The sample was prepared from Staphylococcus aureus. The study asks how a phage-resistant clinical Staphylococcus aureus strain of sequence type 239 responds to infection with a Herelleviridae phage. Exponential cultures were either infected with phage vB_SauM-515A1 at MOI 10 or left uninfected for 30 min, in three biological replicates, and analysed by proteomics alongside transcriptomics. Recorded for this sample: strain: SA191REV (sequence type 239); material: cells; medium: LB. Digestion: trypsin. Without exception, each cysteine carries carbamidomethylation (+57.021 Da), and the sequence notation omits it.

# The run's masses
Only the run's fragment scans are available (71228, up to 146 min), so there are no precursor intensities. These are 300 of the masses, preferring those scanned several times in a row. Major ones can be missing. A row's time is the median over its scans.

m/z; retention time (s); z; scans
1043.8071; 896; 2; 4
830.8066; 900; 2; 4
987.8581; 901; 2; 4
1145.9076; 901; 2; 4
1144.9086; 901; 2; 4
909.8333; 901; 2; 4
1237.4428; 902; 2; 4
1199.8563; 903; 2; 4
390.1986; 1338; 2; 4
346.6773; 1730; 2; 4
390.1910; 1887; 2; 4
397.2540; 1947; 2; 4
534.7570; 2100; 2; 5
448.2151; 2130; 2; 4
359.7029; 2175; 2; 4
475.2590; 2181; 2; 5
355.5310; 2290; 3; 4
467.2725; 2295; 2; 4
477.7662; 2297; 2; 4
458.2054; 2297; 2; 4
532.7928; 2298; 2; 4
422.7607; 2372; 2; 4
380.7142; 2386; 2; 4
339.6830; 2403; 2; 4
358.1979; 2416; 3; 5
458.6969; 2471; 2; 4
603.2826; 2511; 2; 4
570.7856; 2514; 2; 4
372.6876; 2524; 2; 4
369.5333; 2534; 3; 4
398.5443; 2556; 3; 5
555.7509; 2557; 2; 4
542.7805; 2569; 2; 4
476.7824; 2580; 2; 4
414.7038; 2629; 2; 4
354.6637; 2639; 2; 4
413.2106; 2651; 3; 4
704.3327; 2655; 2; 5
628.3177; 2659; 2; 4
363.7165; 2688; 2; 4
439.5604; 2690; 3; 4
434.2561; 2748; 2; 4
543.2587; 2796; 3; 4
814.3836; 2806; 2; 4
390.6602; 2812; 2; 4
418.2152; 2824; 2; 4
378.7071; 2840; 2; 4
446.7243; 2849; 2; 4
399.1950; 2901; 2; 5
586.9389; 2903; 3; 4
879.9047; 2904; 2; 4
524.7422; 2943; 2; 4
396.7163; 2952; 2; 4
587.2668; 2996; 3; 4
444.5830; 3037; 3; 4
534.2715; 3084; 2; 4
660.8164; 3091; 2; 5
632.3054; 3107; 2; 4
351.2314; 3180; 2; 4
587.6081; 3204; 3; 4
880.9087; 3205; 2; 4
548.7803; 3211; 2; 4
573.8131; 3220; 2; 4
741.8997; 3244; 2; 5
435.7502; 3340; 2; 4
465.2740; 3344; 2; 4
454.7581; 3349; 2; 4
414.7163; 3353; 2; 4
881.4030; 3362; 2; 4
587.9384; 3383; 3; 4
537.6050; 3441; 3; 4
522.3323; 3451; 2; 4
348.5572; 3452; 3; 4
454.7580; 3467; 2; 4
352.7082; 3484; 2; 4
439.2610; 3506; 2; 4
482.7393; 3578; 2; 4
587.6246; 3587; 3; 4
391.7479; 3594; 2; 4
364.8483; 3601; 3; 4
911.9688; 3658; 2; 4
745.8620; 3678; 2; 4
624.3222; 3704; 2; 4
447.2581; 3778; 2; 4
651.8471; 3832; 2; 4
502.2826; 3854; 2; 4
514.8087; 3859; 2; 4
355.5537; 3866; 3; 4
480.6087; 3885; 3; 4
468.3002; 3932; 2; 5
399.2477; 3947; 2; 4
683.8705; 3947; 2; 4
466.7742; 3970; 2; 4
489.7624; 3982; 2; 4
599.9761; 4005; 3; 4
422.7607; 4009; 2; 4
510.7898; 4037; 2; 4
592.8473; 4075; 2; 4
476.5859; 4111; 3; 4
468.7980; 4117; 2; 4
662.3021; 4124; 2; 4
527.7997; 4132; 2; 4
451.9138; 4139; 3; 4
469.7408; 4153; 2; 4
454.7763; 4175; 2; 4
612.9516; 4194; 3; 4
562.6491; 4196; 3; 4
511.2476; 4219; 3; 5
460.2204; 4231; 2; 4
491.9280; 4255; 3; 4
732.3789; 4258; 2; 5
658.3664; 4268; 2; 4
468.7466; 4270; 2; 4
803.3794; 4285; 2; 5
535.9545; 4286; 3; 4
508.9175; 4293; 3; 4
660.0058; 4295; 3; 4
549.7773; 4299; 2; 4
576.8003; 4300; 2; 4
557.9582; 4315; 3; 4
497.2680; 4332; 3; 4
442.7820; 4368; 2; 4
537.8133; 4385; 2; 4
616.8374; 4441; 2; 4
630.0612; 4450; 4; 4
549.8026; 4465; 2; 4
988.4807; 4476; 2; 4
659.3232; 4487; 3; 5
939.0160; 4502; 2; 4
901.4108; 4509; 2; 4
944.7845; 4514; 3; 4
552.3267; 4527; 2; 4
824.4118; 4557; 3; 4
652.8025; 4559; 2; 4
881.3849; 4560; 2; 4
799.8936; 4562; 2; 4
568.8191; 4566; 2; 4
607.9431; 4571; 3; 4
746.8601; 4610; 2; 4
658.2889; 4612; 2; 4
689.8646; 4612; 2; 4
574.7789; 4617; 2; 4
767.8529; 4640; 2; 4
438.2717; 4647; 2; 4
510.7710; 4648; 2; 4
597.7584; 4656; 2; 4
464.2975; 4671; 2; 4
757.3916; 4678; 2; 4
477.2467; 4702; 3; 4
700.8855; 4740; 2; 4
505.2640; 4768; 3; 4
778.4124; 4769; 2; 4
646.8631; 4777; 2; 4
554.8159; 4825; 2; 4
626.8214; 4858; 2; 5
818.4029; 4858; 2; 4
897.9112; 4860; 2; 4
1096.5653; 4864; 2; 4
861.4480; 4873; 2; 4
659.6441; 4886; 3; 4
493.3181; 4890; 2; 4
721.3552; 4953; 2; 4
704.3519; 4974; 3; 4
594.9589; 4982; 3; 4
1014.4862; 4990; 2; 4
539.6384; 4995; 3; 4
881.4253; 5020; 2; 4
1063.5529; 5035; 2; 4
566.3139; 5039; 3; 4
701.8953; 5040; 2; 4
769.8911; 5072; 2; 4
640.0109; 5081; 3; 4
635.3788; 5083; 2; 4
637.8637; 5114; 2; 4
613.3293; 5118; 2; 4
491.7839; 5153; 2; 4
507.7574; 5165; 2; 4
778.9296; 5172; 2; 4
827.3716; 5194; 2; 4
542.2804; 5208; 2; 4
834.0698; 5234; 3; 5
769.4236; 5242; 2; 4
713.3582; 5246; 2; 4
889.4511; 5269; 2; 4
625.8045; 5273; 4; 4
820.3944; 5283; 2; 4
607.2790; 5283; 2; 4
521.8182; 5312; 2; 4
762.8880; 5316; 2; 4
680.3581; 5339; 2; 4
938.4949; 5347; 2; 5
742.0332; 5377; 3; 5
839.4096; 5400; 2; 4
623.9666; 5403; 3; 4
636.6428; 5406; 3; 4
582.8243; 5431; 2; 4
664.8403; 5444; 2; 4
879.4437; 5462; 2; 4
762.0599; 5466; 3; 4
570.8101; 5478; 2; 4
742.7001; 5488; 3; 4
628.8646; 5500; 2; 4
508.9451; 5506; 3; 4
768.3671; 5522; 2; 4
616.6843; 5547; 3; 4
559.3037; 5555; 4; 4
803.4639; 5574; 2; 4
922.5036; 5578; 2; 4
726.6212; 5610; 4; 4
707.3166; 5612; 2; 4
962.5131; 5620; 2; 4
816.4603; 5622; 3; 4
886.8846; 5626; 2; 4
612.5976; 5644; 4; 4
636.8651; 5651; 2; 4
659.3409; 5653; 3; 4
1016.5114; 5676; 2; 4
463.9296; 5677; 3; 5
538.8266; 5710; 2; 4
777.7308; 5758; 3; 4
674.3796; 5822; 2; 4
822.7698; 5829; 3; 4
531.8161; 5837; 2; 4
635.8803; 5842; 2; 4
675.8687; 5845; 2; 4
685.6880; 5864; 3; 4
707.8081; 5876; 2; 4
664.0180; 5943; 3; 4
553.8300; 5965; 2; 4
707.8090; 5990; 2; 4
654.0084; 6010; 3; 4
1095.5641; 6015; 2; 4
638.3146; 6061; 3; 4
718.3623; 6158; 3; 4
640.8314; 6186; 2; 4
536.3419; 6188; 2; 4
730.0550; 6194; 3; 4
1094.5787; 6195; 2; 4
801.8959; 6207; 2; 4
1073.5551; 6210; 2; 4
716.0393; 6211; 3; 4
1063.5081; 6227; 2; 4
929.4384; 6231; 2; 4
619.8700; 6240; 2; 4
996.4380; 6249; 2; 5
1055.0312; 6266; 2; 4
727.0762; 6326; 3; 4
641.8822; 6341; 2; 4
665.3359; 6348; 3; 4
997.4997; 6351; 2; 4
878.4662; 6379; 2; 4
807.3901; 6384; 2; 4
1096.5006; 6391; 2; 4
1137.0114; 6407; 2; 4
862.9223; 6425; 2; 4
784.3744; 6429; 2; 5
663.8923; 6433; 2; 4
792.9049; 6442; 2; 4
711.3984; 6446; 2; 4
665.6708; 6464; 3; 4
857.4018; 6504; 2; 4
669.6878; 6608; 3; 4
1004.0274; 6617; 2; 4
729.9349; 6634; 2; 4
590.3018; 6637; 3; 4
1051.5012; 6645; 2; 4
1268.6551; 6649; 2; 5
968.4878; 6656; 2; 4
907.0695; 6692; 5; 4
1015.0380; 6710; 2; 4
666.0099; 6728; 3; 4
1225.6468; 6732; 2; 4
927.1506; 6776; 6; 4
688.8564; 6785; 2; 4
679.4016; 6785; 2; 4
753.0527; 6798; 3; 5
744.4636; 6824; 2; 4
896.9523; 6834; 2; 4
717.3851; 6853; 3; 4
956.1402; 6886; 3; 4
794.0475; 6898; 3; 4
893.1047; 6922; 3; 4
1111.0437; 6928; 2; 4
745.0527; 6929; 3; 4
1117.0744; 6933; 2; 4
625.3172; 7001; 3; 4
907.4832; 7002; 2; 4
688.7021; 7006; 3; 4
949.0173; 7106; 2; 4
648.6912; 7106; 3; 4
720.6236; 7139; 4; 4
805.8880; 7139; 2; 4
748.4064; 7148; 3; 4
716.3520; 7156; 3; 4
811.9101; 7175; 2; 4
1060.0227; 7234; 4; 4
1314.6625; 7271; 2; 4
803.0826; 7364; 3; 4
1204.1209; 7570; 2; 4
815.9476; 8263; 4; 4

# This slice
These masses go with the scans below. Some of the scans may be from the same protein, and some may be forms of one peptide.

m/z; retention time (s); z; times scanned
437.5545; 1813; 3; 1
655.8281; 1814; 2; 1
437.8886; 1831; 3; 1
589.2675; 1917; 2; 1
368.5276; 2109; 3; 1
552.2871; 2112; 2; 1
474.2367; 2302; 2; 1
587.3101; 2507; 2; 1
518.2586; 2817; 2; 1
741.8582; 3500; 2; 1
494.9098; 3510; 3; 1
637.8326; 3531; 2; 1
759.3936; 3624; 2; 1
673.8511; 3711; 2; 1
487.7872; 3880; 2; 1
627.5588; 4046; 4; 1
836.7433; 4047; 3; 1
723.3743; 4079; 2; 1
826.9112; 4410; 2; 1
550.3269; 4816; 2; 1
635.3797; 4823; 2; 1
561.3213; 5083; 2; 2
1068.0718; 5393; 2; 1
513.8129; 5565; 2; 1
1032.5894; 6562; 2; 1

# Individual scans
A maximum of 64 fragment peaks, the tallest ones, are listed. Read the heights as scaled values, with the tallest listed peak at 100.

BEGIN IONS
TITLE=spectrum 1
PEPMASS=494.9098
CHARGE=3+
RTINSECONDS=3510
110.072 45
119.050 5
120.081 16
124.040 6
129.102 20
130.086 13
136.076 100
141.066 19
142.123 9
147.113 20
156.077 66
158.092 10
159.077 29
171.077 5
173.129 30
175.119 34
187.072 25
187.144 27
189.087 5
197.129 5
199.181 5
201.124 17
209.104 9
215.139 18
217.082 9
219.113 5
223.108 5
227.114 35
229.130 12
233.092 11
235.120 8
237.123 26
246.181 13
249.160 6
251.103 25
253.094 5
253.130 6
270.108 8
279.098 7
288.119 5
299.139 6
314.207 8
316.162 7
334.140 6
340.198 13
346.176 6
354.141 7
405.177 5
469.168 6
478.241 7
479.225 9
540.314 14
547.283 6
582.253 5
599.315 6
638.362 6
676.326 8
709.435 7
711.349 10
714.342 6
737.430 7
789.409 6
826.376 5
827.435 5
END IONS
Sequence: ITDYYLDHTDVK - near certain
Source protein: ATP-dependent Clp protease ATP-binding subunit ClpL (clpL, Q99R88)
Identified fragments: 110.072 is immonium H; 129.102 is y1-H2O; 130.086 is y1-NH3; 136.076 is immonium Y; 147.113 is y1; 187.144 is a2; 197.129 is b2-H2O; 215.139 is b2; 246.181 is y2; 354.141 is int(DHT); 469.168 is int(DHTD); 599.315 is y5; 714.342 is y6

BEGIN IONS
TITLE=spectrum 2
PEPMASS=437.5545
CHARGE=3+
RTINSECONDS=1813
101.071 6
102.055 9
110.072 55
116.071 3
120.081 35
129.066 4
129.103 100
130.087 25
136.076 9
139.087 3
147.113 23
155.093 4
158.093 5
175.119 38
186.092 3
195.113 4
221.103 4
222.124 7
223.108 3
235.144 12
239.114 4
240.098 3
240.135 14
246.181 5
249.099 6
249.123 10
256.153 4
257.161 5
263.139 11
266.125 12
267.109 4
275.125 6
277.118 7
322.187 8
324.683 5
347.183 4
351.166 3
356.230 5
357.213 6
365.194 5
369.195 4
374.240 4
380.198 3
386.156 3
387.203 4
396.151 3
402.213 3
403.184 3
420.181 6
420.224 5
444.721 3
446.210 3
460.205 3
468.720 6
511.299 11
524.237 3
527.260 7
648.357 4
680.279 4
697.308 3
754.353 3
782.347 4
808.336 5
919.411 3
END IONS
Sequence: EKFEEHHQVK - near certain
Source protein: ATP-dependent Clp protease ATP-binding subunit ClpL (clpL, Q99R88)
Identified fragments: 101.071 is immonium Q; 102.055 is a1; 110.072 is immonium H; 120.081 is immonium F; 129.103 is y1-H2O; 130.087 is y1-NH3; 147.113 is y1; 240.135 is b2-H2O; 246.181 is y2; 256.153 is y4 2+; 324.683 is y5 2+; 356.230 is y3-H2O; 357.213 is y3-NH3; 365.194 is int(HQV); 374.240 is y3; 380.198 is y6-H2O 2+; 387.203 is b3-H2O; 396.151 is int(EEH); 403.184 is int(HHQ); 444.721 is y7-H2O 2+; 460.205 is b7-H2O 2+; 511.299 is y4; 524.237 is b8-H2O 2+; 527.260 is y8 2+; 648.357 is y5; 782.347 is b6-H2O; 919.411 is b7-H2O

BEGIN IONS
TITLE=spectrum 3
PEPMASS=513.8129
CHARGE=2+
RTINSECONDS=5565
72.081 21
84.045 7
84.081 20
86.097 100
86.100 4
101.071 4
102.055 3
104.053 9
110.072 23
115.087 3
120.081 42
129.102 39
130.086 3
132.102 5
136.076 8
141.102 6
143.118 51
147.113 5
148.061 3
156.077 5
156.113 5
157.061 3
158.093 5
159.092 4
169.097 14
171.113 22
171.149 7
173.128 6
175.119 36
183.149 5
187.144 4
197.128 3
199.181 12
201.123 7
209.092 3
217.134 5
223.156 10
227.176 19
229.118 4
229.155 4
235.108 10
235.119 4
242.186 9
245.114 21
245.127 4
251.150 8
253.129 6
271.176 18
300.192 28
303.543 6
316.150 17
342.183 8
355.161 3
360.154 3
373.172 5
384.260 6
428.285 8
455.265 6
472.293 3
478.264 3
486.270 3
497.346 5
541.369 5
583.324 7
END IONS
Sequence: GLSDILKPAL - likely
Source protein: ATP-dependent Clp protease ATP-binding subunit ClpL (clpL, Q99R88), if the peptide is right
Identified fragments: 84.081 is immonium K-NH3; 86.097 is immonium L/I; 132.102 is y1; 143.118 is a2; 171.113 is b2; 300.192 is y3; 316.150 is int(LSD); 355.161 is b4-H2O; 373.172 is b4; 428.285 is y4; 541.369 is y5

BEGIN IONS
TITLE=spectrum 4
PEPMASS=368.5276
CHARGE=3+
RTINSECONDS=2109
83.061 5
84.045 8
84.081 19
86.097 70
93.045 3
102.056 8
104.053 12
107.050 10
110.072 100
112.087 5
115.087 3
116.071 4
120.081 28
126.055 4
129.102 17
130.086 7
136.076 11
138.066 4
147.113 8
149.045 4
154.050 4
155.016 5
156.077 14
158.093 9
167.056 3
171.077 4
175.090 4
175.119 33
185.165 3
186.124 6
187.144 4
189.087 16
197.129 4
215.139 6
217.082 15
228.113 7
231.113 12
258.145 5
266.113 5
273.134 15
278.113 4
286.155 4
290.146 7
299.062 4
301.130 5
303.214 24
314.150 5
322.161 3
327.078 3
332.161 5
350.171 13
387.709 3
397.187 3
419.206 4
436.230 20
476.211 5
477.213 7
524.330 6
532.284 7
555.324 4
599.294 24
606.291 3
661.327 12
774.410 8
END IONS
Sequence: ISELENDKR - near certain
Source protein: ATP-dependent Clp protease ATP-binding subunit ClpL (clpL, Q99R88)
Identified fragments: 84.045 is immonium E-H2O; 84.081 is immonium K-NH3; 86.097 is immonium L/I; 102.056 is immonium E; 112.087 is immonium R-NH3; 158.093 is y1-NH3; 175.119 is y1; 303.214 is y2; 322.161 is y5-H2O 2+; 387.709 is y6 2+; 532.284 is y4; 661.327 is y5; 774.410 is y6

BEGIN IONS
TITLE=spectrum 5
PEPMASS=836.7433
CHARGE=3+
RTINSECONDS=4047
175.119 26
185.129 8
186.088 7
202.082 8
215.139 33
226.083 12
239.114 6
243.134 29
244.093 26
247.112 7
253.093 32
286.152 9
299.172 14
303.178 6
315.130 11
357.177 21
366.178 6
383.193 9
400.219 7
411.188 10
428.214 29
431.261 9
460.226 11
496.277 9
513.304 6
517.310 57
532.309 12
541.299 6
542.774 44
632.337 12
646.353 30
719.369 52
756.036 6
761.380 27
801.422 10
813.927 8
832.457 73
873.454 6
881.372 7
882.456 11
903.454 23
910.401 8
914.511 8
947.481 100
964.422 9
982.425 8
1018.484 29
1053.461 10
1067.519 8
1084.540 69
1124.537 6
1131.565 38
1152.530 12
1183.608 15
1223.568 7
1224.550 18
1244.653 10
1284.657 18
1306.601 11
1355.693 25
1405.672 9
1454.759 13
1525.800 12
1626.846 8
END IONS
Sequence: LENSNGEHTAVATVHDISDTIQR isolated at M+1 - near certain
Source protein: ATP-dependent Clp protease ATP-binding subunit ClpL (clpL, Q99R88)
Identified fragments: 175.119 is y1; 202.082 is int(NS); 215.139 is a2; 226.083 is int(EN-H2O); 239.114 is int(HT); 243.134 is b2; 244.093 is int(EN); 253.093 is int(HD); 286.152 is y2-NH3; 303.178 is y2; 357.177 is b3; 366.178 is int(HDI); 517.310 is y4; 542.774 is y9 2+; 632.337 is y5; 719.369 is y6; 813.927 is y15 2+; 832.457 is y7; 873.454 is y16-H2O 2+; 881.372 is b8; 882.456 is y16 2+; 947.481 is y8; 964.422 is b9-H2O; 982.425 is b9; 1053.461 is b10; 1067.519 is y9-NH3; 1084.540 is y9; 1124.537 is y21-NH3 2+; 1152.530 is b11; 1183.608 is y10; 1223.568 is b12; 1284.657 is y11; 1306.601 is b13-H2O; 1355.693 is y12; 1405.672 is b14-H2O; 1454.759 is y13; 1525.800 is y14; 1626.846 is y15

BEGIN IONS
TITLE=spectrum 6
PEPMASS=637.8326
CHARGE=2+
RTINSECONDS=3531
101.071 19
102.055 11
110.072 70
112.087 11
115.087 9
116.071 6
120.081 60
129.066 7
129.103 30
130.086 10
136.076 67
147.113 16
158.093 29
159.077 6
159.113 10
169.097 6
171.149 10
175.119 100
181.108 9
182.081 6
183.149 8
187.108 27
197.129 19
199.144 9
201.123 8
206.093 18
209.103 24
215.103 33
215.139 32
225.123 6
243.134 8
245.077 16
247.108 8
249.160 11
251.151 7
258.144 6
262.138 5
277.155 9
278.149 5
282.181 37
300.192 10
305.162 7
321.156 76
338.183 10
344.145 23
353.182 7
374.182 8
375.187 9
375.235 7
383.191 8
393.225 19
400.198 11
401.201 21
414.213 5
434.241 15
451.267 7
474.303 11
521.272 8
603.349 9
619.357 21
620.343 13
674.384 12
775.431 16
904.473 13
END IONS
Sequence: EIQETAEVLSR - near certain
Source protein: ATP-dependent Clp protease ATP-binding subunit ClpL (clpL, Q99R88)
Identified fragments: 101.071 is immonium Q; 102.055 is a1; 112.087 is immonium R-NH3; 158.093 is y1-NH3; 175.119 is y1; 215.139 is a2; 225.123 is b2-H2O; 243.134 is b2; 282.181 is int(VLS-H2O); 300.192 is int(VLS); 353.182 is b3-H2O; 375.235 is y3; 401.201 is int(TAEV); 474.303 is y4; 603.349 is y5; 674.384 is y6; 775.431 is y7; 904.473 is y8

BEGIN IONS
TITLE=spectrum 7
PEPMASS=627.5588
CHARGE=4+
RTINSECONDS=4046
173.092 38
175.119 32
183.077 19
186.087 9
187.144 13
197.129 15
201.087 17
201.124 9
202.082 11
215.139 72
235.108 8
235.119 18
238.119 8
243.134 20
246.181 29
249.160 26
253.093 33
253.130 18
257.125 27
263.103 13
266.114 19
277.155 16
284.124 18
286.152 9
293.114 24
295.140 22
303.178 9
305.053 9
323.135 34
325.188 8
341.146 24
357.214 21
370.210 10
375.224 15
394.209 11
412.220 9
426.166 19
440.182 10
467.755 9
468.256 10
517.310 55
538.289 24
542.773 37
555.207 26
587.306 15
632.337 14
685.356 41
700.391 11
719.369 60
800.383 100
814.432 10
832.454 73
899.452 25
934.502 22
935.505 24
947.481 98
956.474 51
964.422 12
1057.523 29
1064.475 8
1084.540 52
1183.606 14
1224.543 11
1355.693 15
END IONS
Sequence: LENSNGEHTAVATVHDISDTIQR - near certain
Source protein: ATP-dependent Clp protease ATP-binding subunit ClpL (clpL, Q99R88)
Identified fragments: 175.119 is y1; 215.139 is a2; 243.134 is b2; 286.152 is y2-NH3; 303.178 is y2; 517.310 is y4; 542.773 is y9 2+; 632.337 is y5; 719.369 is y6; 832.454 is y7; 947.481 is y8; 964.422 is b9-H2O; 1084.540 is y9; 1183.606 is y10; 1355.693 is y12

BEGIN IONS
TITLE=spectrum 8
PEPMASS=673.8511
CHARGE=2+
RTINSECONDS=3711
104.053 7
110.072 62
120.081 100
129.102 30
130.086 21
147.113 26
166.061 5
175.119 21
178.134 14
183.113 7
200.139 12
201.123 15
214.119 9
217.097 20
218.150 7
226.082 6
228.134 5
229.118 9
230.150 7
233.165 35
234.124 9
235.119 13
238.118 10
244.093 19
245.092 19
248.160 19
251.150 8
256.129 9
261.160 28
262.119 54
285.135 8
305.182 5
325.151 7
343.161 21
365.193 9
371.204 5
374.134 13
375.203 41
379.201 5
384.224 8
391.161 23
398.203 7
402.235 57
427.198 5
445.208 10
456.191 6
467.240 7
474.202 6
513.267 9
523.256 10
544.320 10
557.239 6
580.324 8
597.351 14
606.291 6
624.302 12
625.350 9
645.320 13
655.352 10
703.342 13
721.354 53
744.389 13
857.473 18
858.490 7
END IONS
Sequence: FNEVLVNEPSAK - near certain
Source protein: ATP-dependent Clp protease ATP-binding subunit ClpL (clpL, Q99R88)
Identified fragments: 120.081 is immonium F; 129.102 is y1-H2O; 130.086 is y1-NH3; 147.113 is y1; 200.139 is y2-H2O; 201.123 is y2-NH3; 218.150 is y2; 234.124 is a2; 238.118 is int(PSA-H2O); 245.092 is b2-NH3; 256.129 is int(PSA); 262.119 is b2; 305.182 is y3; 325.151 is int(NEV-H2O); 343.161 is int(NEV); 374.134 is b3-NH3; 384.224 is y4-H2O; 391.161 is b3; 402.235 is y4; 513.267 is y5-H2O; 645.320 is y6; 744.389 is y7; 857.473 is y8

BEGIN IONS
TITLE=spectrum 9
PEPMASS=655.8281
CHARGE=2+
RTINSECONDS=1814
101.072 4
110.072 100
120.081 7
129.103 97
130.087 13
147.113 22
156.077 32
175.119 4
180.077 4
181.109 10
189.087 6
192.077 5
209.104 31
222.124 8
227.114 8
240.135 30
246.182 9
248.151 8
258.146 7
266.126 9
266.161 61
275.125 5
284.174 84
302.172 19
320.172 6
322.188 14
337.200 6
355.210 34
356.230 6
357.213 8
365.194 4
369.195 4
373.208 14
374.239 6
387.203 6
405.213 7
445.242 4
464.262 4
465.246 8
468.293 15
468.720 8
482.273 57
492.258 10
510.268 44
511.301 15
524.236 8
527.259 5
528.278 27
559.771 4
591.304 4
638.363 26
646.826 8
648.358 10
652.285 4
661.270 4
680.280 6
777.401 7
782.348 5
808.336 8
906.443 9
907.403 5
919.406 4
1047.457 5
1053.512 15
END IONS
Same neutral mass as scan 2, at another charge and at about the same time. Recurring here: scan 2's y1, y2, y3, y4, y5 and y8 2+.
Sequence: EKFEEHHQVK - near certain
Source protein: ATP-dependent Clp protease ATP-binding subunit ClpL (clpL, Q99R88)
Identified fragments: 101.072 is immonium Q; 110.072 is immonium H; 120.081 is immonium F; 129.103 is y1-H2O; 130.087 is y1-NH3; 147.113 is y1; 240.135 is b2-H2O; 246.182 is y2; 258.146 is b2; 356.230 is y3-H2O; 357.213 is y3-NH3; 365.194 is int(HQV); 374.239 is y3; 387.203 is b3-H2O; 405.213 is b3; 511.301 is y4; 524.236 is b8-H2O 2+; 527.259 is y8 2+; 591.304 is y9 2+; 646.826 is precursor-H2O 2+; 648.358 is y5; 777.401 is y6; 782.348 is b6-H2O; 906.443 is y7; 919.406 is b7-H2O; 1047.457 is b8-H2O; 1053.512 is y8

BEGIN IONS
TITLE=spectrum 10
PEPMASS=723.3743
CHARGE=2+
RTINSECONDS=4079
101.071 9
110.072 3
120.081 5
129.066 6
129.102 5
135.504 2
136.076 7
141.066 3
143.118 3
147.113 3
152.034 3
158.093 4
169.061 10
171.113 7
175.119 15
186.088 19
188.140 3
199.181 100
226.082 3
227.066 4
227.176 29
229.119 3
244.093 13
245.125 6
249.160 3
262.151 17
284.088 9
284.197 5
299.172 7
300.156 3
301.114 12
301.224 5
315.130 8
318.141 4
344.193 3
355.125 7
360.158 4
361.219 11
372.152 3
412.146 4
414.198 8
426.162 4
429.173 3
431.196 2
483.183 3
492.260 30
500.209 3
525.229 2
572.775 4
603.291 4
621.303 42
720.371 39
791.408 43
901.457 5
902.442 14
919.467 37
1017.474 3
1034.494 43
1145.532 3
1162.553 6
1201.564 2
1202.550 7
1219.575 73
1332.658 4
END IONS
Sequence: IIGQDQAVEMVSR - near certain
Source protein: ATP-dependent Clp protease ATP-binding subunit ClpL (clpL, Q99R88)
Identified fragments: 101.071 is immonium Q; 143.118 is int(IG-CO); 158.093 is y1-NH3; 171.113 is int(IG); 175.119 is y1; 186.088 is int(GQ); 199.181 is a2; 227.176 is b2; 229.119 is int(VE); 244.093 is int(QD); 245.125 is y2-NH3; 262.151 is y2; 284.197 is b3; 299.172 is int(IGQ); 300.156 is int(AVE); 301.114 is int(GQD); 315.130 is int(DQA); 344.193 is y3-NH3; 360.158 is int(VEM); 361.219 is y3; 372.152 is int(QDQ); 414.198 is int(IGQD); 429.173 is int(GQDQ); 431.196 is int(AVEM); 492.260 is y4; 572.775 is y10-H2O 2+; 603.291 is y5-H2O; 621.303 is y5; 720.371 is y6; 791.408 is y7; 901.457 is y8-H2O; 902.442 is y8-NH3; 919.467 is y8; 1017.474 is y9-NH3; 1034.494 is y9; 1145.532 is y10-NH3; 1162.553 is y10; 1201.564 is y11-H2O; 1202.550 is y11-NH3; 1219.575 is y11; 1332.658 is y12

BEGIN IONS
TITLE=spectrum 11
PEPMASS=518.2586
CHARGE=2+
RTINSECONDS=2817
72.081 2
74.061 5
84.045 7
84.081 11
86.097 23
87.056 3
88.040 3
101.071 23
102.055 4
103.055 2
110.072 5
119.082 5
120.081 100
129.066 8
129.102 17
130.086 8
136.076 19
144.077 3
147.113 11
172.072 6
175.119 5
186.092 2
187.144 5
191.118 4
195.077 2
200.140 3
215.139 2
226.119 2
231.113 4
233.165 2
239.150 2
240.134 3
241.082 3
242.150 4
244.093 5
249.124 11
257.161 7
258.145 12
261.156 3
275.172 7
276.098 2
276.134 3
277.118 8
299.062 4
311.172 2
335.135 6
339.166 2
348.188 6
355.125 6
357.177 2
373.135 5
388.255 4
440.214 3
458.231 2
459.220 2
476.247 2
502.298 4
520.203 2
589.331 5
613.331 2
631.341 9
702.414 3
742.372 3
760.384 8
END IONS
Sequence: GAFEENIQK - near certain
Source protein: ATP-dependent Clp protease ATP-binding subunit ClpL (clpL, Q99R88)
Identified fragments: 84.045 is immonium E-H2O; 84.081 is immonium K-NH3; 86.097 is immonium L/I; 87.056 is immonium N; 101.071 is a2; 102.055 is immonium E; 120.081 is immonium F; 129.066 is b2; 129.102 is y1-H2O; 130.086 is y1-NH3; 147.113 is y1; 242.150 is int(IQ); 244.093 is int(EN); 249.124 is int(FE-CO); 257.161 is y2-H2O; 258.145 is y2-NH3; 275.172 is y2; 276.134 is b3; 277.118 is int(FE); 339.166 is int(ENI-H2O); 355.125 is int(EEN-H2O); 357.177 is int(ENI); 373.135 is int(EEN); 388.255 is y3; 502.298 is y4; 520.203 is int(FEEN); 613.331 is y5-H2O; 631.341 is y5; 742.372 is y6-H2O; 760.384 is y6
Probably co-isolated: NGYILQSNK (2+, m/z 518.78): 172.072 is b2; 261.156 is y2; 335.135 is b3; 348.188 is y3; 476.247 is y4; 589.331 is y5; 702.414 is y6

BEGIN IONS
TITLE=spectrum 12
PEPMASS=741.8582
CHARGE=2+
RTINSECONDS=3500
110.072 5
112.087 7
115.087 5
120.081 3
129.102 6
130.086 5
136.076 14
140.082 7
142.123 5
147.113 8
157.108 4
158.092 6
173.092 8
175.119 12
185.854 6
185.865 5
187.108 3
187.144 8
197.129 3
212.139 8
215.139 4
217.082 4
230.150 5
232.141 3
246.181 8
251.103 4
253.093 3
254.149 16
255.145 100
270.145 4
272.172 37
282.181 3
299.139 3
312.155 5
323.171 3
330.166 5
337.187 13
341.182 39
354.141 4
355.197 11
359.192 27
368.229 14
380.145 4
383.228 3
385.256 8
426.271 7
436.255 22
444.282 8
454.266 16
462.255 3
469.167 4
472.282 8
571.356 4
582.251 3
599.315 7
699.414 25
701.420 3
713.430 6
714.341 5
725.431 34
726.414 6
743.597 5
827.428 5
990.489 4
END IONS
The same neutral mass as scan 1, in a different charge state and at about the same time. Shared peaks include scan 1's b2, y1, y2, y5 and y6.
Sequence: ITDYYLDHTDVK - very likely
Source protein: ATP-dependent Clp protease ATP-binding subunit ClpL (clpL, Q99R88)
Identified fragments: 110.072 is immonium H; 129.102 is y1-H2O; 130.086 is y1-NH3; 136.076 is immonium Y; 147.113 is y1; 187.144 is a2; 197.129 is b2-H2O; 215.139 is b2; 246.181 is y2; 312.155 is b3-H2O; 330.166 is b3; 462.255 is y4; 599.315 is y5; 714.341 is y6; 827.428 is y7; 990.489 is y8

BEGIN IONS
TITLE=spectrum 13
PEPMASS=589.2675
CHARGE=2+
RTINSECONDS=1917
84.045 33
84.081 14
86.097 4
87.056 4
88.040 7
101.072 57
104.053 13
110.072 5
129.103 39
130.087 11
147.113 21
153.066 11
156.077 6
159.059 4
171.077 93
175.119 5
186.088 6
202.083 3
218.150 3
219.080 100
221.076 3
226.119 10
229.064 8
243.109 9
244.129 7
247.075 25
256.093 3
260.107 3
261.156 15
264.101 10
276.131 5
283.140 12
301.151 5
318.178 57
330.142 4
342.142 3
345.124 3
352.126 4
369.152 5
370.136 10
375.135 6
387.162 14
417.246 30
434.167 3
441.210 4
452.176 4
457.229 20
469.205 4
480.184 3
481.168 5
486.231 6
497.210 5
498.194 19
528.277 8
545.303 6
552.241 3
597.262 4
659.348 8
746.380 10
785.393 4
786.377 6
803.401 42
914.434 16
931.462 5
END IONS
Sequence: DMQGSNQVGNK - near certain
Source protein: ATP-dependent Clp protease ATP-binding subunit ClpL (clpL, Q99R88)
Identified fragments: 84.045 is immonium Q-NH3; 84.081 is immonium K-NH3; 87.056 is immonium N; 88.040 is a1; 101.072 is immonium Q; 104.053 is immonium M; 129.103 is y1-H2O; 130.087 is y1-NH3; 147.113 is y1; 186.088 is int(QG); 202.083 is int(SN); 219.080 is a2; 229.064 is b2-H2O; 243.109 is int(NQ); 244.129 is y2-NH3; 247.075 is b2; 260.107 is int(MQ); 261.156 is y2; 301.151 is y3-NH3; 318.178 is y3; 330.142 is int(SNQ); 375.135 is b3; 387.162 is int(QGSN); 417.246 is y4; 457.229 is y9-H2O 2+; 528.277 is y5-NH3; 545.303 is y5; 659.348 is y6; 746.380 is y7; 785.393 is y8-H2O; 786.377 is y8-NH3; 803.401 is y8; 914.434 is y9-NH3; 931.462 is y9

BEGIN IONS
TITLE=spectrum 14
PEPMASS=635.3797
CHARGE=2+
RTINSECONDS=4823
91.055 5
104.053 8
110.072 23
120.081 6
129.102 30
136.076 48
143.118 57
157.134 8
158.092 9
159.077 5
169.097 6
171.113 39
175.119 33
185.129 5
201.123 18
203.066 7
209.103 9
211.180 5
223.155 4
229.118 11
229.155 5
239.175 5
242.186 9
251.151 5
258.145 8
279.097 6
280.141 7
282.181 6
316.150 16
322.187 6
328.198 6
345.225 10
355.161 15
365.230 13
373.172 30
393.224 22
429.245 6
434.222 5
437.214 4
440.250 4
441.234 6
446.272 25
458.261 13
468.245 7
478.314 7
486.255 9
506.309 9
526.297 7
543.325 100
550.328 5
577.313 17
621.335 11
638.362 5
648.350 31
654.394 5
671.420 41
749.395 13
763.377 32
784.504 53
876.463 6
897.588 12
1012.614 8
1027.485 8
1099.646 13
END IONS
Sequence: GLSDILKPALSR - near certain
Source protein: ATP-dependent Clp protease ATP-binding subunit ClpL (clpL, Q99R88)
Identified fragments: 143.118 is a2; 157.134 is int(AL-CO); 158.092 is y1-NH3; 169.097 is int(PA); 171.113 is b2; 175.119 is y1; 185.129 is int(AL); 201.123 is int(LS); 203.066 is int(SD); 229.118 is int(DI); 242.186 is int(LK); 258.145 is b3; 282.181 is int(PAL); 316.150 is int(LSD); 355.161 is b4-H2O; 373.172 is b4; 429.245 is y4-NH3; 446.272 is y4; 458.261 is a5; 468.245 is b5-H2O; 486.255 is b5; 526.297 is y5-NH3; 543.325 is y5; 550.328 is y10 2+; 654.394 is y6-NH3; 671.420 is y6; 784.504 is y7; 897.588 is y8; 1012.614 is y9; 1099.646 is y10

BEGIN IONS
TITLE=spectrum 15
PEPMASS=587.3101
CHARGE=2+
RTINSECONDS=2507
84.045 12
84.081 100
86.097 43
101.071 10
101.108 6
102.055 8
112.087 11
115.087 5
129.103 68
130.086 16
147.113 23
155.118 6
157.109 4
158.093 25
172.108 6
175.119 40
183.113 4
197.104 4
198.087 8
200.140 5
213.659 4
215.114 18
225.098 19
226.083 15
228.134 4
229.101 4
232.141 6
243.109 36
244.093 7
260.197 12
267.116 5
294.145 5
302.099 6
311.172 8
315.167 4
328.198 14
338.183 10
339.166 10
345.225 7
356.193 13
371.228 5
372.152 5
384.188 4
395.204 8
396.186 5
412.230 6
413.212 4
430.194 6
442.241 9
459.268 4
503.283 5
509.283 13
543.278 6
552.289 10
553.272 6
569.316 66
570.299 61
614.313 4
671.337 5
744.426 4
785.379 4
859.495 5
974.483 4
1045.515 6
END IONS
Sequence: KADDIQNEIK - near certain
Source protein: ATP-dependent Clp protease ATP-binding subunit ClpL (clpL, Q99R88)
Identified fragments: 84.045 is immonium E-H2O; 84.081 is immonium K-NH3; 86.097 is immonium L/I; 101.071 is immonium Q; 101.108 is a1; 102.055 is immonium E; 129.103 is y1-H2O; 130.086 is y1-NH3; 147.113 is y1; 183.113 is b2-NH3; 200.140 is b2; 260.197 is y2; 315.167 is b3; 371.228 is y3-H2O; 384.188 is b7-H2O 2+; 430.194 is b4; 503.283 is y4; 543.278 is b5; 614.313 is y5-NH3; 671.337 is b6; 744.426 is y6; 785.379 is b7; 974.483 is y8; 1045.515 is y9

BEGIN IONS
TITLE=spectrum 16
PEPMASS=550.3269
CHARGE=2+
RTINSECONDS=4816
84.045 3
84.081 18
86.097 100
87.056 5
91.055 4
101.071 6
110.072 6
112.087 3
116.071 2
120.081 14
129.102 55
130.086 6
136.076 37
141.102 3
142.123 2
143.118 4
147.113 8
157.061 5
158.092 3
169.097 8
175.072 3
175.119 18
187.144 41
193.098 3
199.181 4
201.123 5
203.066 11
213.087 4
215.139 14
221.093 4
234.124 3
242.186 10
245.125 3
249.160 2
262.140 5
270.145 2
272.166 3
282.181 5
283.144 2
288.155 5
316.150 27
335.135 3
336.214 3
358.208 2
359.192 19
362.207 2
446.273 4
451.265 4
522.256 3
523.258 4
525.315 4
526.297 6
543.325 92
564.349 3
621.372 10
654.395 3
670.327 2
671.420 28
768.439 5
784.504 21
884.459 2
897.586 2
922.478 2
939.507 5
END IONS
Against scan 14, the neutral mass is about 170.11 Da lighter. Recurring here: that scan's y1, y4, y5, y6, y7 and y8. Moved by the same mass: that scan's b4 to 203.066 (b2 here), b5 to 316.150 (b3 here).
Sequence: SDILKPALSR - near certain
Source protein: ATP-dependent Clp protease ATP-binding subunit ClpL (clpL, Q99R88)
Identified fragments: 84.081 is immonium K-NH3; 86.097 is immonium L/I; 112.087 is immonium R-NH3; 141.102 is int(PA-CO); 158.092 is y1-NH3; 169.097 is int(PA); 175.072 is a2; 175.119 is y1; 201.123 is int(LS); 203.066 is b2; 242.186 is int(LK); 245.125 is y2-NH3; 272.166 is y5 2+; 282.181 is int(PAL); 288.155 is a3; 316.150 is b3; 336.214 is y6 2+; 358.208 is y3-NH3; 446.273 is y4; 525.315 is y5-H2O; 526.297 is y5-NH3; 543.325 is y5; 654.395 is y6-NH3; 671.420 is y6; 784.504 is y7; 897.586 is y8

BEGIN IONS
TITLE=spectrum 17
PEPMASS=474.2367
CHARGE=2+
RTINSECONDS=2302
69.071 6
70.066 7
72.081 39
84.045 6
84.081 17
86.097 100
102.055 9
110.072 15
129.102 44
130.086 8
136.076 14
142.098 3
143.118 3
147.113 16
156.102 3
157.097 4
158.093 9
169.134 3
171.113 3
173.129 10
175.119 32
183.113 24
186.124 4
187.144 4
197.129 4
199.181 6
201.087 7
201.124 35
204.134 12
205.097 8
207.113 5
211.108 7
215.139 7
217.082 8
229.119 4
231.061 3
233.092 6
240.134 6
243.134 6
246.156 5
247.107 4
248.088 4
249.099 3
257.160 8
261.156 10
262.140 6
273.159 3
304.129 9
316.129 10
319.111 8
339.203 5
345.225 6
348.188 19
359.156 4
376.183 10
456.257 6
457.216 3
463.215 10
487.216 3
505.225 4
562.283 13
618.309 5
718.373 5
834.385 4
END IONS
Against scan 4, the neutral mass is about 156.10 Da lighter. Moved by the same mass: scan 4's y2 to 147.113 (y1 here), y4 to 376.183 (y3 here), y5 to 505.225 (y4 here), y6 to 618.309 (y5 here).
Sequence: ISELENDK - near certain
Source protein: ATP-dependent Clp protease ATP-binding subunit ClpL (clpL, Q99R88)
Identified fragments: 84.045 is immonium E-H2O; 84.081 is immonium K-NH3; 86.097 is immonium L/I; 102.055 is immonium E; 129.102 is y1-H2O; 130.086 is y1-NH3; 147.113 is y1; 173.129 is a2; 183.113 is b2-H2O; 201.124 is b2; 262.140 is y2; 359.156 is y3-NH3; 376.183 is y3; 487.216 is y4-H2O; 505.225 is y4; 618.309 is y5; 834.385 is y7
Probably co-isolated: EVGVVDSGGK (2+, m/z 473.75): 204.134 is y2; 229.119 is b2; 261.156 is y3; 348.188 is y4; 463.215 is y5; 562.283 is y6; 718.373 is y8

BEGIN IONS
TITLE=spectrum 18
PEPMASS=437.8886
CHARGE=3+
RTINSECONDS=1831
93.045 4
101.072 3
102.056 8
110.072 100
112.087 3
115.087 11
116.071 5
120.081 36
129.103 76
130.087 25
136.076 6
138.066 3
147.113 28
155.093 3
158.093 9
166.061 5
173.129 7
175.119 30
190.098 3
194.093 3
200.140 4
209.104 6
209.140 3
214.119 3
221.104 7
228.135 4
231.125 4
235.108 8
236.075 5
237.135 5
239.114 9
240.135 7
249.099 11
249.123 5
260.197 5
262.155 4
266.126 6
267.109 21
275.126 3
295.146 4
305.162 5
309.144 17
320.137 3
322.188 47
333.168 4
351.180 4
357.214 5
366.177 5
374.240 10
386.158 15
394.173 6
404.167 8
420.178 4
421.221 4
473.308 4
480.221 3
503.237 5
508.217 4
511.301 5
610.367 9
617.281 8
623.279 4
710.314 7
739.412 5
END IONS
Sequence: EKFEEHHQVK isolated at M+1 - toss-up
Source protein: ATP-dependent Clp protease ATP-binding subunit ClpL (clpL, Q99R88), if the peptide is right
Identified fragments: 101.072 is immonium Q; 102.056 is a1; 110.072 is immonium H; 120.081 is immonium F; 129.103 is y1-H2O; 130.087 is y1-NH3; 147.113 is y1; 240.135 is b2-H2O; 357.214 is y3-NH3; 374.240 is y3; 386.158 is int(EHH-H2O); 404.167 is int(EHH); 511.301 is y4

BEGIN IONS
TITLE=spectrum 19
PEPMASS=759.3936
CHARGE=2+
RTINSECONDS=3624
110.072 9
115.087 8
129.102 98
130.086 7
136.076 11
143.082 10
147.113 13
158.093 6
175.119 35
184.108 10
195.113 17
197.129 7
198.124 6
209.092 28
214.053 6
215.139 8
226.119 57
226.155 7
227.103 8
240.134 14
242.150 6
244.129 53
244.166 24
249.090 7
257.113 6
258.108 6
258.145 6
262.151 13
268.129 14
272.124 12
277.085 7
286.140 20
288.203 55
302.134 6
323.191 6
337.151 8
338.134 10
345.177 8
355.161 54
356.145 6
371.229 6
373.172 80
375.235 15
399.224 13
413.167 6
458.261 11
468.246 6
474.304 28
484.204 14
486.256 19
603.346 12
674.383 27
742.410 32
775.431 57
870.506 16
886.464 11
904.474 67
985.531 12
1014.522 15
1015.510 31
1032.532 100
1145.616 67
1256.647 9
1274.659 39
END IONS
Relative to scan 6, the neutral mass is about 243.12 Da heavier. Recurring here: that scan's y1, y3, y4, y5, y6, y7 and y8. Moved by the same mass: that scan's b2 to 486.256 (b4 here).
Sequence: DKEIQETAEVLSR - near certain
Source protein: ATP-dependent Clp protease ATP-binding subunit ClpL (clpL, Q99R88)
Identified fragments: 158.093 is y1-NH3; 175.119 is y1; 226.119 is b2-H2O; 227.103 is b2-NH3; 240.134 is int(KE-H2O); 242.150 is int(IQ); 244.129 is b2; 258.108 is int(QE); 258.145 is int(KE); 262.151 is y2; 302.134 is int(ETA); 345.177 is a3; 355.161 is b3-H2O; 356.145 is b3-NH3; 371.229 is int(KEI); 373.172 is b3; 375.235 is y3; 458.261 is a4; 468.246 is b4-H2O; 474.304 is y4; 486.256 is b4; 603.346 is y5; 674.383 is y6; 775.431 is y7; 886.464 is y8-H2O; 904.474 is y8; 1014.522 is y9-H2O; 1015.510 is y9-NH3; 1032.532 is y9; 1145.616 is y10; 1256.647 is b11; 1274.659 is y11

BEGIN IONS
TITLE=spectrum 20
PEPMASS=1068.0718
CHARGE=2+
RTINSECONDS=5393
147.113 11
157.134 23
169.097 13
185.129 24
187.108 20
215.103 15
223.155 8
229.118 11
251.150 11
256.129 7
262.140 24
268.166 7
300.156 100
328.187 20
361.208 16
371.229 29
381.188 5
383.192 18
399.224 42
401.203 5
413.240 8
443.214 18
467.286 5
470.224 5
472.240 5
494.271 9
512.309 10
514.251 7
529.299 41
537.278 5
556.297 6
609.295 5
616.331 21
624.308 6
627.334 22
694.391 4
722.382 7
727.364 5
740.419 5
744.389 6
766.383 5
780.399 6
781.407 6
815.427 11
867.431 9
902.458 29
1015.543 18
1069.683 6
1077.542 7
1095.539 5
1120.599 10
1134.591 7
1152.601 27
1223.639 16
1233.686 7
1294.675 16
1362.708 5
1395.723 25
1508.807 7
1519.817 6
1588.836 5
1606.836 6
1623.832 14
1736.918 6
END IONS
Sequence: AIDVLDITAAHLSAQSPAVDK - near certain
Source protein: ATP-dependent Clp protease ATP-binding subunit ClpL (clpL, Q99R88)
Identified fragments: 147.113 is y1; 157.134 is a2; 169.097 is int(PA); 185.129 is b2; 187.108 is int(DV-CO); 215.103 is int(DV); 223.155 is int(HL-CO); 229.118 is int(ID); 251.150 is int(HL); 256.129 is int(SPA); 262.140 is y2; 268.166 is int(PAV); 300.156 is b3; 328.187 is int(IDV); 361.208 is y3; 371.229 is a4; 381.188 is int(TAAH); 383.192 is int(PAVD); 399.224 is b4; 401.203 is int(DITA); 443.214 is int(DVLD); 512.309 is b5; 529.299 is y5; 616.331 is y6; 627.334 is b6; 727.364 is y7-NH3; 740.419 is b7; 744.389 is y7; 815.427 is y8; 902.458 is y9; 1015.543 is y10; 1120.599 is b11; 1134.591 is y11-H2O; 1152.601 is y11; 1223.639 is y12; 1233.686 is b12; 1294.675 is y13; 1395.723 is y14; 1508.807 is y15; 1519.817 is b15; 1588.836 is b16-H2O; 1606.836 is b16; 1623.832 is y16; 1736.918 is y17

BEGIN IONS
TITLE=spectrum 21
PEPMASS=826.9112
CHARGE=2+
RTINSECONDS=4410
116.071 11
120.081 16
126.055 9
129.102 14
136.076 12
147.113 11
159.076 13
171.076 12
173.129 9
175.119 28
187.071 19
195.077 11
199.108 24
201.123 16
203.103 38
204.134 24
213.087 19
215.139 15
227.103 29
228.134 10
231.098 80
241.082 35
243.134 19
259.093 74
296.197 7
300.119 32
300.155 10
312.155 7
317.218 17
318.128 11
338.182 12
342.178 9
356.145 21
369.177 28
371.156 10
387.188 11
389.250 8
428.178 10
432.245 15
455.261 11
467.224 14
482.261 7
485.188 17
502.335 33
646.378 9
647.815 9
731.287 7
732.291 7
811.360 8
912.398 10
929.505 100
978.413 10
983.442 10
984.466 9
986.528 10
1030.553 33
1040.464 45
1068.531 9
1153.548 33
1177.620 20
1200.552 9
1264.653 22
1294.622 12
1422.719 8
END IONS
Sequence: GEISIIGATTQDEYR - near certain
Source protein: ATP-dependent Clp protease ATP-binding subunit ClpL (clpL, Q99R88)
Identified fragments: 136.076 is immonium Y; 159.076 is a2; 175.119 is y1; 187.071 is b2; 300.155 is b3; 338.182 is y2; 369.177 is b4-H2O; 387.188 is b4; 467.224 is y3; 482.261 is b5-H2O; 811.360 is y6; 912.398 is y7; 983.442 is y8; 1040.464 is y9; 1153.548 is y10

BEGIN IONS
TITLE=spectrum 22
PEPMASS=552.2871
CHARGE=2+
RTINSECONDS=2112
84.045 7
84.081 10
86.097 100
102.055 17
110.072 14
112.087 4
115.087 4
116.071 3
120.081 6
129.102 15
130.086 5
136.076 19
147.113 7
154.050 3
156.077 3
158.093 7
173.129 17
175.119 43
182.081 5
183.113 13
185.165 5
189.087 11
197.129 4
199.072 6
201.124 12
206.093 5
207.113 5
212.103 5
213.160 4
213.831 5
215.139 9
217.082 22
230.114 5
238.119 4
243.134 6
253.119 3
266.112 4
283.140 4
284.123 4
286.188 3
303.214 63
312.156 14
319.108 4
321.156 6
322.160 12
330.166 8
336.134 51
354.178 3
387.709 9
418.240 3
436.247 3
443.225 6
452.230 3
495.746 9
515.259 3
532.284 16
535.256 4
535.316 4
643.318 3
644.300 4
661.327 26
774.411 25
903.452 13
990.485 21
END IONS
The same neutral mass as scan 4, at another charge and at about the same time. The peaks in common include that scan's y1, y2, y4, y5, y6 and y6 2+.
Sequence: ISELENDKR - near certain
Source protein: ATP-dependent Clp protease ATP-binding subunit ClpL (clpL, Q99R88)
Identified fragments: 84.045 is immonium E-H2O; 84.081 is immonium K-NH3; 86.097 is immonium L/I; 102.055 is immonium E; 112.087 is immonium R-NH3; 158.093 is y1-NH3; 173.129 is a2; 175.119 is y1; 183.113 is b2-H2O; 189.087 is int(SE-CO); 199.072 is int(SE-H2O); 201.124 is b2; 215.139 is int(EL-CO); 217.082 is int(SE); 243.134 is int(EL); 286.188 is y2-NH3; 303.214 is y2; 312.156 is b3-H2O; 322.160 is y5-H2O 2+; 330.166 is b3; 387.709 is y6 2+; 418.240 is y3; 443.225 is y7-H2O 2+; 452.230 is y7 2+; 495.746 is y8 2+; 515.259 is y4-NH3; 532.284 is y4; 643.318 is y5-H2O; 644.300 is y5-NH3; 661.327 is y5; 774.411 is y6; 903.452 is y7; 990.485 is y8

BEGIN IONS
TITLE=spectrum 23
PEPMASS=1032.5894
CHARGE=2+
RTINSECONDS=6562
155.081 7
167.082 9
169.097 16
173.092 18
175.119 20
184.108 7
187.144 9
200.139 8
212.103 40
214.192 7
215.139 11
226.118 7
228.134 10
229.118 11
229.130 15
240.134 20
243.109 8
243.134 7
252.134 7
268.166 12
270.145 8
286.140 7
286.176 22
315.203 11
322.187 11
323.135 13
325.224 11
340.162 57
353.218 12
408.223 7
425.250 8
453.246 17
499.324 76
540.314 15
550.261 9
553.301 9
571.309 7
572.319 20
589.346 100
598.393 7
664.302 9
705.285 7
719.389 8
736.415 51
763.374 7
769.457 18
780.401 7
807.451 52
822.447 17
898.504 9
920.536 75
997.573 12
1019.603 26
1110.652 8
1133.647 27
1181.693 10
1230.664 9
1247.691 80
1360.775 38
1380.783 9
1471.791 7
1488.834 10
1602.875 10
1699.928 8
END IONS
Sequence: TAIVEGLAQAIVEGNVPAAIK - near certain
Source protein: ATP-dependent Clp protease ATP-binding subunit ClpL (clpL, Q99R88)
Identified fragments: 155.081 is b2-H2O; 173.092 is b2; 268.166 is b3-H2O; 286.176 is b3; 499.324 is y5; 553.301 is b6-H2O; 571.309 is b6; 598.393 is y6; 769.457 is y8; 898.504 is y9; 997.573 is y10; 1110.652 is y11; 1181.693 is y12; 1380.783 is y14
Probably co-isolated: SDYPNQINNVLAFPGIFR (2+, m/z 1033.03): 175.119 is y1; 322.187 is y2; 589.346 is y5; 705.285 is b6; 736.415 is y6; 807.451 is y7; 920.536 is y8; 1019.603 is y9; 1133.647 is y10; 1247.691 is y11; 1360.775 is y12; 1488.834 is y13; 1602.875 is y14; 1699.928 is y15

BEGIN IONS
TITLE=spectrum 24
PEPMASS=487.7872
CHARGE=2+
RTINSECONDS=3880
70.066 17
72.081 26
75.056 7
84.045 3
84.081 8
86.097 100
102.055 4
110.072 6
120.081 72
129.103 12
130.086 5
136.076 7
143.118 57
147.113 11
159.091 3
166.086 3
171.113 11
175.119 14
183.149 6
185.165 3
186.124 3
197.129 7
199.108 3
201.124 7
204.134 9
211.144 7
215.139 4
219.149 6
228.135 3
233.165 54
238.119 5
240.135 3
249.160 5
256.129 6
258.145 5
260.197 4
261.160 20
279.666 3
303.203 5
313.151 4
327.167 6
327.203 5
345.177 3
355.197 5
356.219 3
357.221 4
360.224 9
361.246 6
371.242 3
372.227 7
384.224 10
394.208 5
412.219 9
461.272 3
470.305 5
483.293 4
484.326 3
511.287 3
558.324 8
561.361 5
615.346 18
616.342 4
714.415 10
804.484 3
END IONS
Sequence: LFVGPTGVGK - near certain
Source protein: ATP-dependent Clp protease ATP-binding subunit ClpL (clpL, Q99R88)
Identified fragments: 70.066 is immonium P; 72.081 is immonium V; 84.081 is immonium K-NH3; 86.097 is immonium L/I; 120.081 is immonium F; 129.103 is y1-H2O; 130.086 is y1-NH3; 147.113 is y1; 171.113 is int(PT-CO); 186.124 is y2-H2O; 199.108 is int(PT); 204.134 is y2; 233.165 is a2; 238.119 is int(GPT-H2O); 240.135 is int(TGV-H2O); 256.129 is int(GPT); 258.145 is int(TGV); 261.160 is b2; 279.666 is y6 2+; 303.203 is y3; 313.151 is int(GPTG); 355.197 is int(VGPT); 360.224 is b3; 412.219 is int(PTGVG); 461.272 is y5; 558.324 is y6; 615.346 is b6; 714.415 is y8

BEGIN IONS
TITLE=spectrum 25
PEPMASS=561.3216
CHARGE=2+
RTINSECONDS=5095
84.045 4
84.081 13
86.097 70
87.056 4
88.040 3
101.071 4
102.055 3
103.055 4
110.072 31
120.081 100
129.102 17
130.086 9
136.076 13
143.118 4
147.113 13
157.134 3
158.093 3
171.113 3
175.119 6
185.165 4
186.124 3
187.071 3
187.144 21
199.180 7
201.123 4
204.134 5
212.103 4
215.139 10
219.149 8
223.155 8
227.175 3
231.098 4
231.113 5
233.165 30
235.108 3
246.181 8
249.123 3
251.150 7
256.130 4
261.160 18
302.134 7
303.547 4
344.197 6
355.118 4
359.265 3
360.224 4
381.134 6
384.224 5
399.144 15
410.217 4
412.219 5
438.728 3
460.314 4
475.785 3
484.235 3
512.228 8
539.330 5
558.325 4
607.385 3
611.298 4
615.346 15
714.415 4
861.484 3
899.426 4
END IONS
Compared with scan 24, the neutral mass is about 147.07 Da heavier. The peaks in common include that scan's y1, y2, y6 and y8.
Sequence: FLFVGPTGVGK - near certain
Source protein: ATP-dependent Clp protease ATP-binding subunit ClpL (clpL, Q99R88)
Identified fragments: 84.081 is immonium K-NH3; 86.097 is immonium L/I; 120.081 is immonium F; 129.102 is y1-H2O; 130.086 is y1-NH3; 147.113 is y1; 186.124 is y2-H2O; 204.134 is y2; 233.165 is a2; 256.130 is int(GPT); 261.160 is b2; 360.224 is y4; 412.219 is int(PTGVG); 558.325 is y6; 615.346 is y7; 714.415 is y8; 861.484 is y9

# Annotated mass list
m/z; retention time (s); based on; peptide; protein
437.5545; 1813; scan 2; EKFEEHHQVK; clpL
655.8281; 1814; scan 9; EKFEEHHQVK; clpL
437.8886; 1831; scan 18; EKFEEHHQVK isolated at M+1 (uncertain); clpL, if the peptide is right
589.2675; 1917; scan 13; DMQGSNQVGNK; clpL
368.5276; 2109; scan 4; ISELENDKR; clpL
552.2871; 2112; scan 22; ISELENDKR; clpL
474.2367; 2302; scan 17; ISELENDK; clpL
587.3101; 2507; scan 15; KADDIQNEIK; clpL
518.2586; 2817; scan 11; GAFEENIQK; clpL
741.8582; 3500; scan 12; ITDYYLDHTDVK; clpL
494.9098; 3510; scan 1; ITDYYLDHTDVK; clpL
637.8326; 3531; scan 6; EIQETAEVLSR; clpL
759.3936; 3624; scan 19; DKEIQETAEVLSR; clpL
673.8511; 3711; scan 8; FNEVLVNEPSAK; clpL
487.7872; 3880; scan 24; LFVGPTGVGK; clpL
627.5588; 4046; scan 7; LENSNGEHTAVATVHDISDTIQR; clpL
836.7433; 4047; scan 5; LENSNGEHTAVATVHDISDTIQR isolated at M+1; clpL
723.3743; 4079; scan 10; IIGQDQAVEMVSR; clpL
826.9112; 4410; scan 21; GEISIIGATTQDEYR; clpL
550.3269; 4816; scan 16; SDILKPALSR; clpL
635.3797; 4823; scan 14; GLSDILKPALSR; clpL
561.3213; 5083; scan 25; FLFVGPTGVGK; clpL
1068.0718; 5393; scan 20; AIDVLDITAAHLSAQSPAVDK; clpL
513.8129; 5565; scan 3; GLSDILKPAL (uncertain); clpL, if the peptide is right
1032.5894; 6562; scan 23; TAIVEGLAQAIVEGNVPAAIK; clpL

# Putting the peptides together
- Scans 1, 2, 4, 5, 6, 7, 8, 9, 10, 11, 12, 13, 14, 15, 16, 17, 19, 20, 21, 22, 23, 24 and 25: 19 peptides of ATP-dependent Clp protease ATP-binding subunit ClpL (clpL, Q99R88). These scans cover residues 20-30, 104-116, 133-153, 173-181, 216-242, 255-266, 277-286, 312-332, 339-347, 357-366, 372-394, 422-434, 453-463 and 674-685 of its 701 residues. Scans 3 and 18 may belong here too.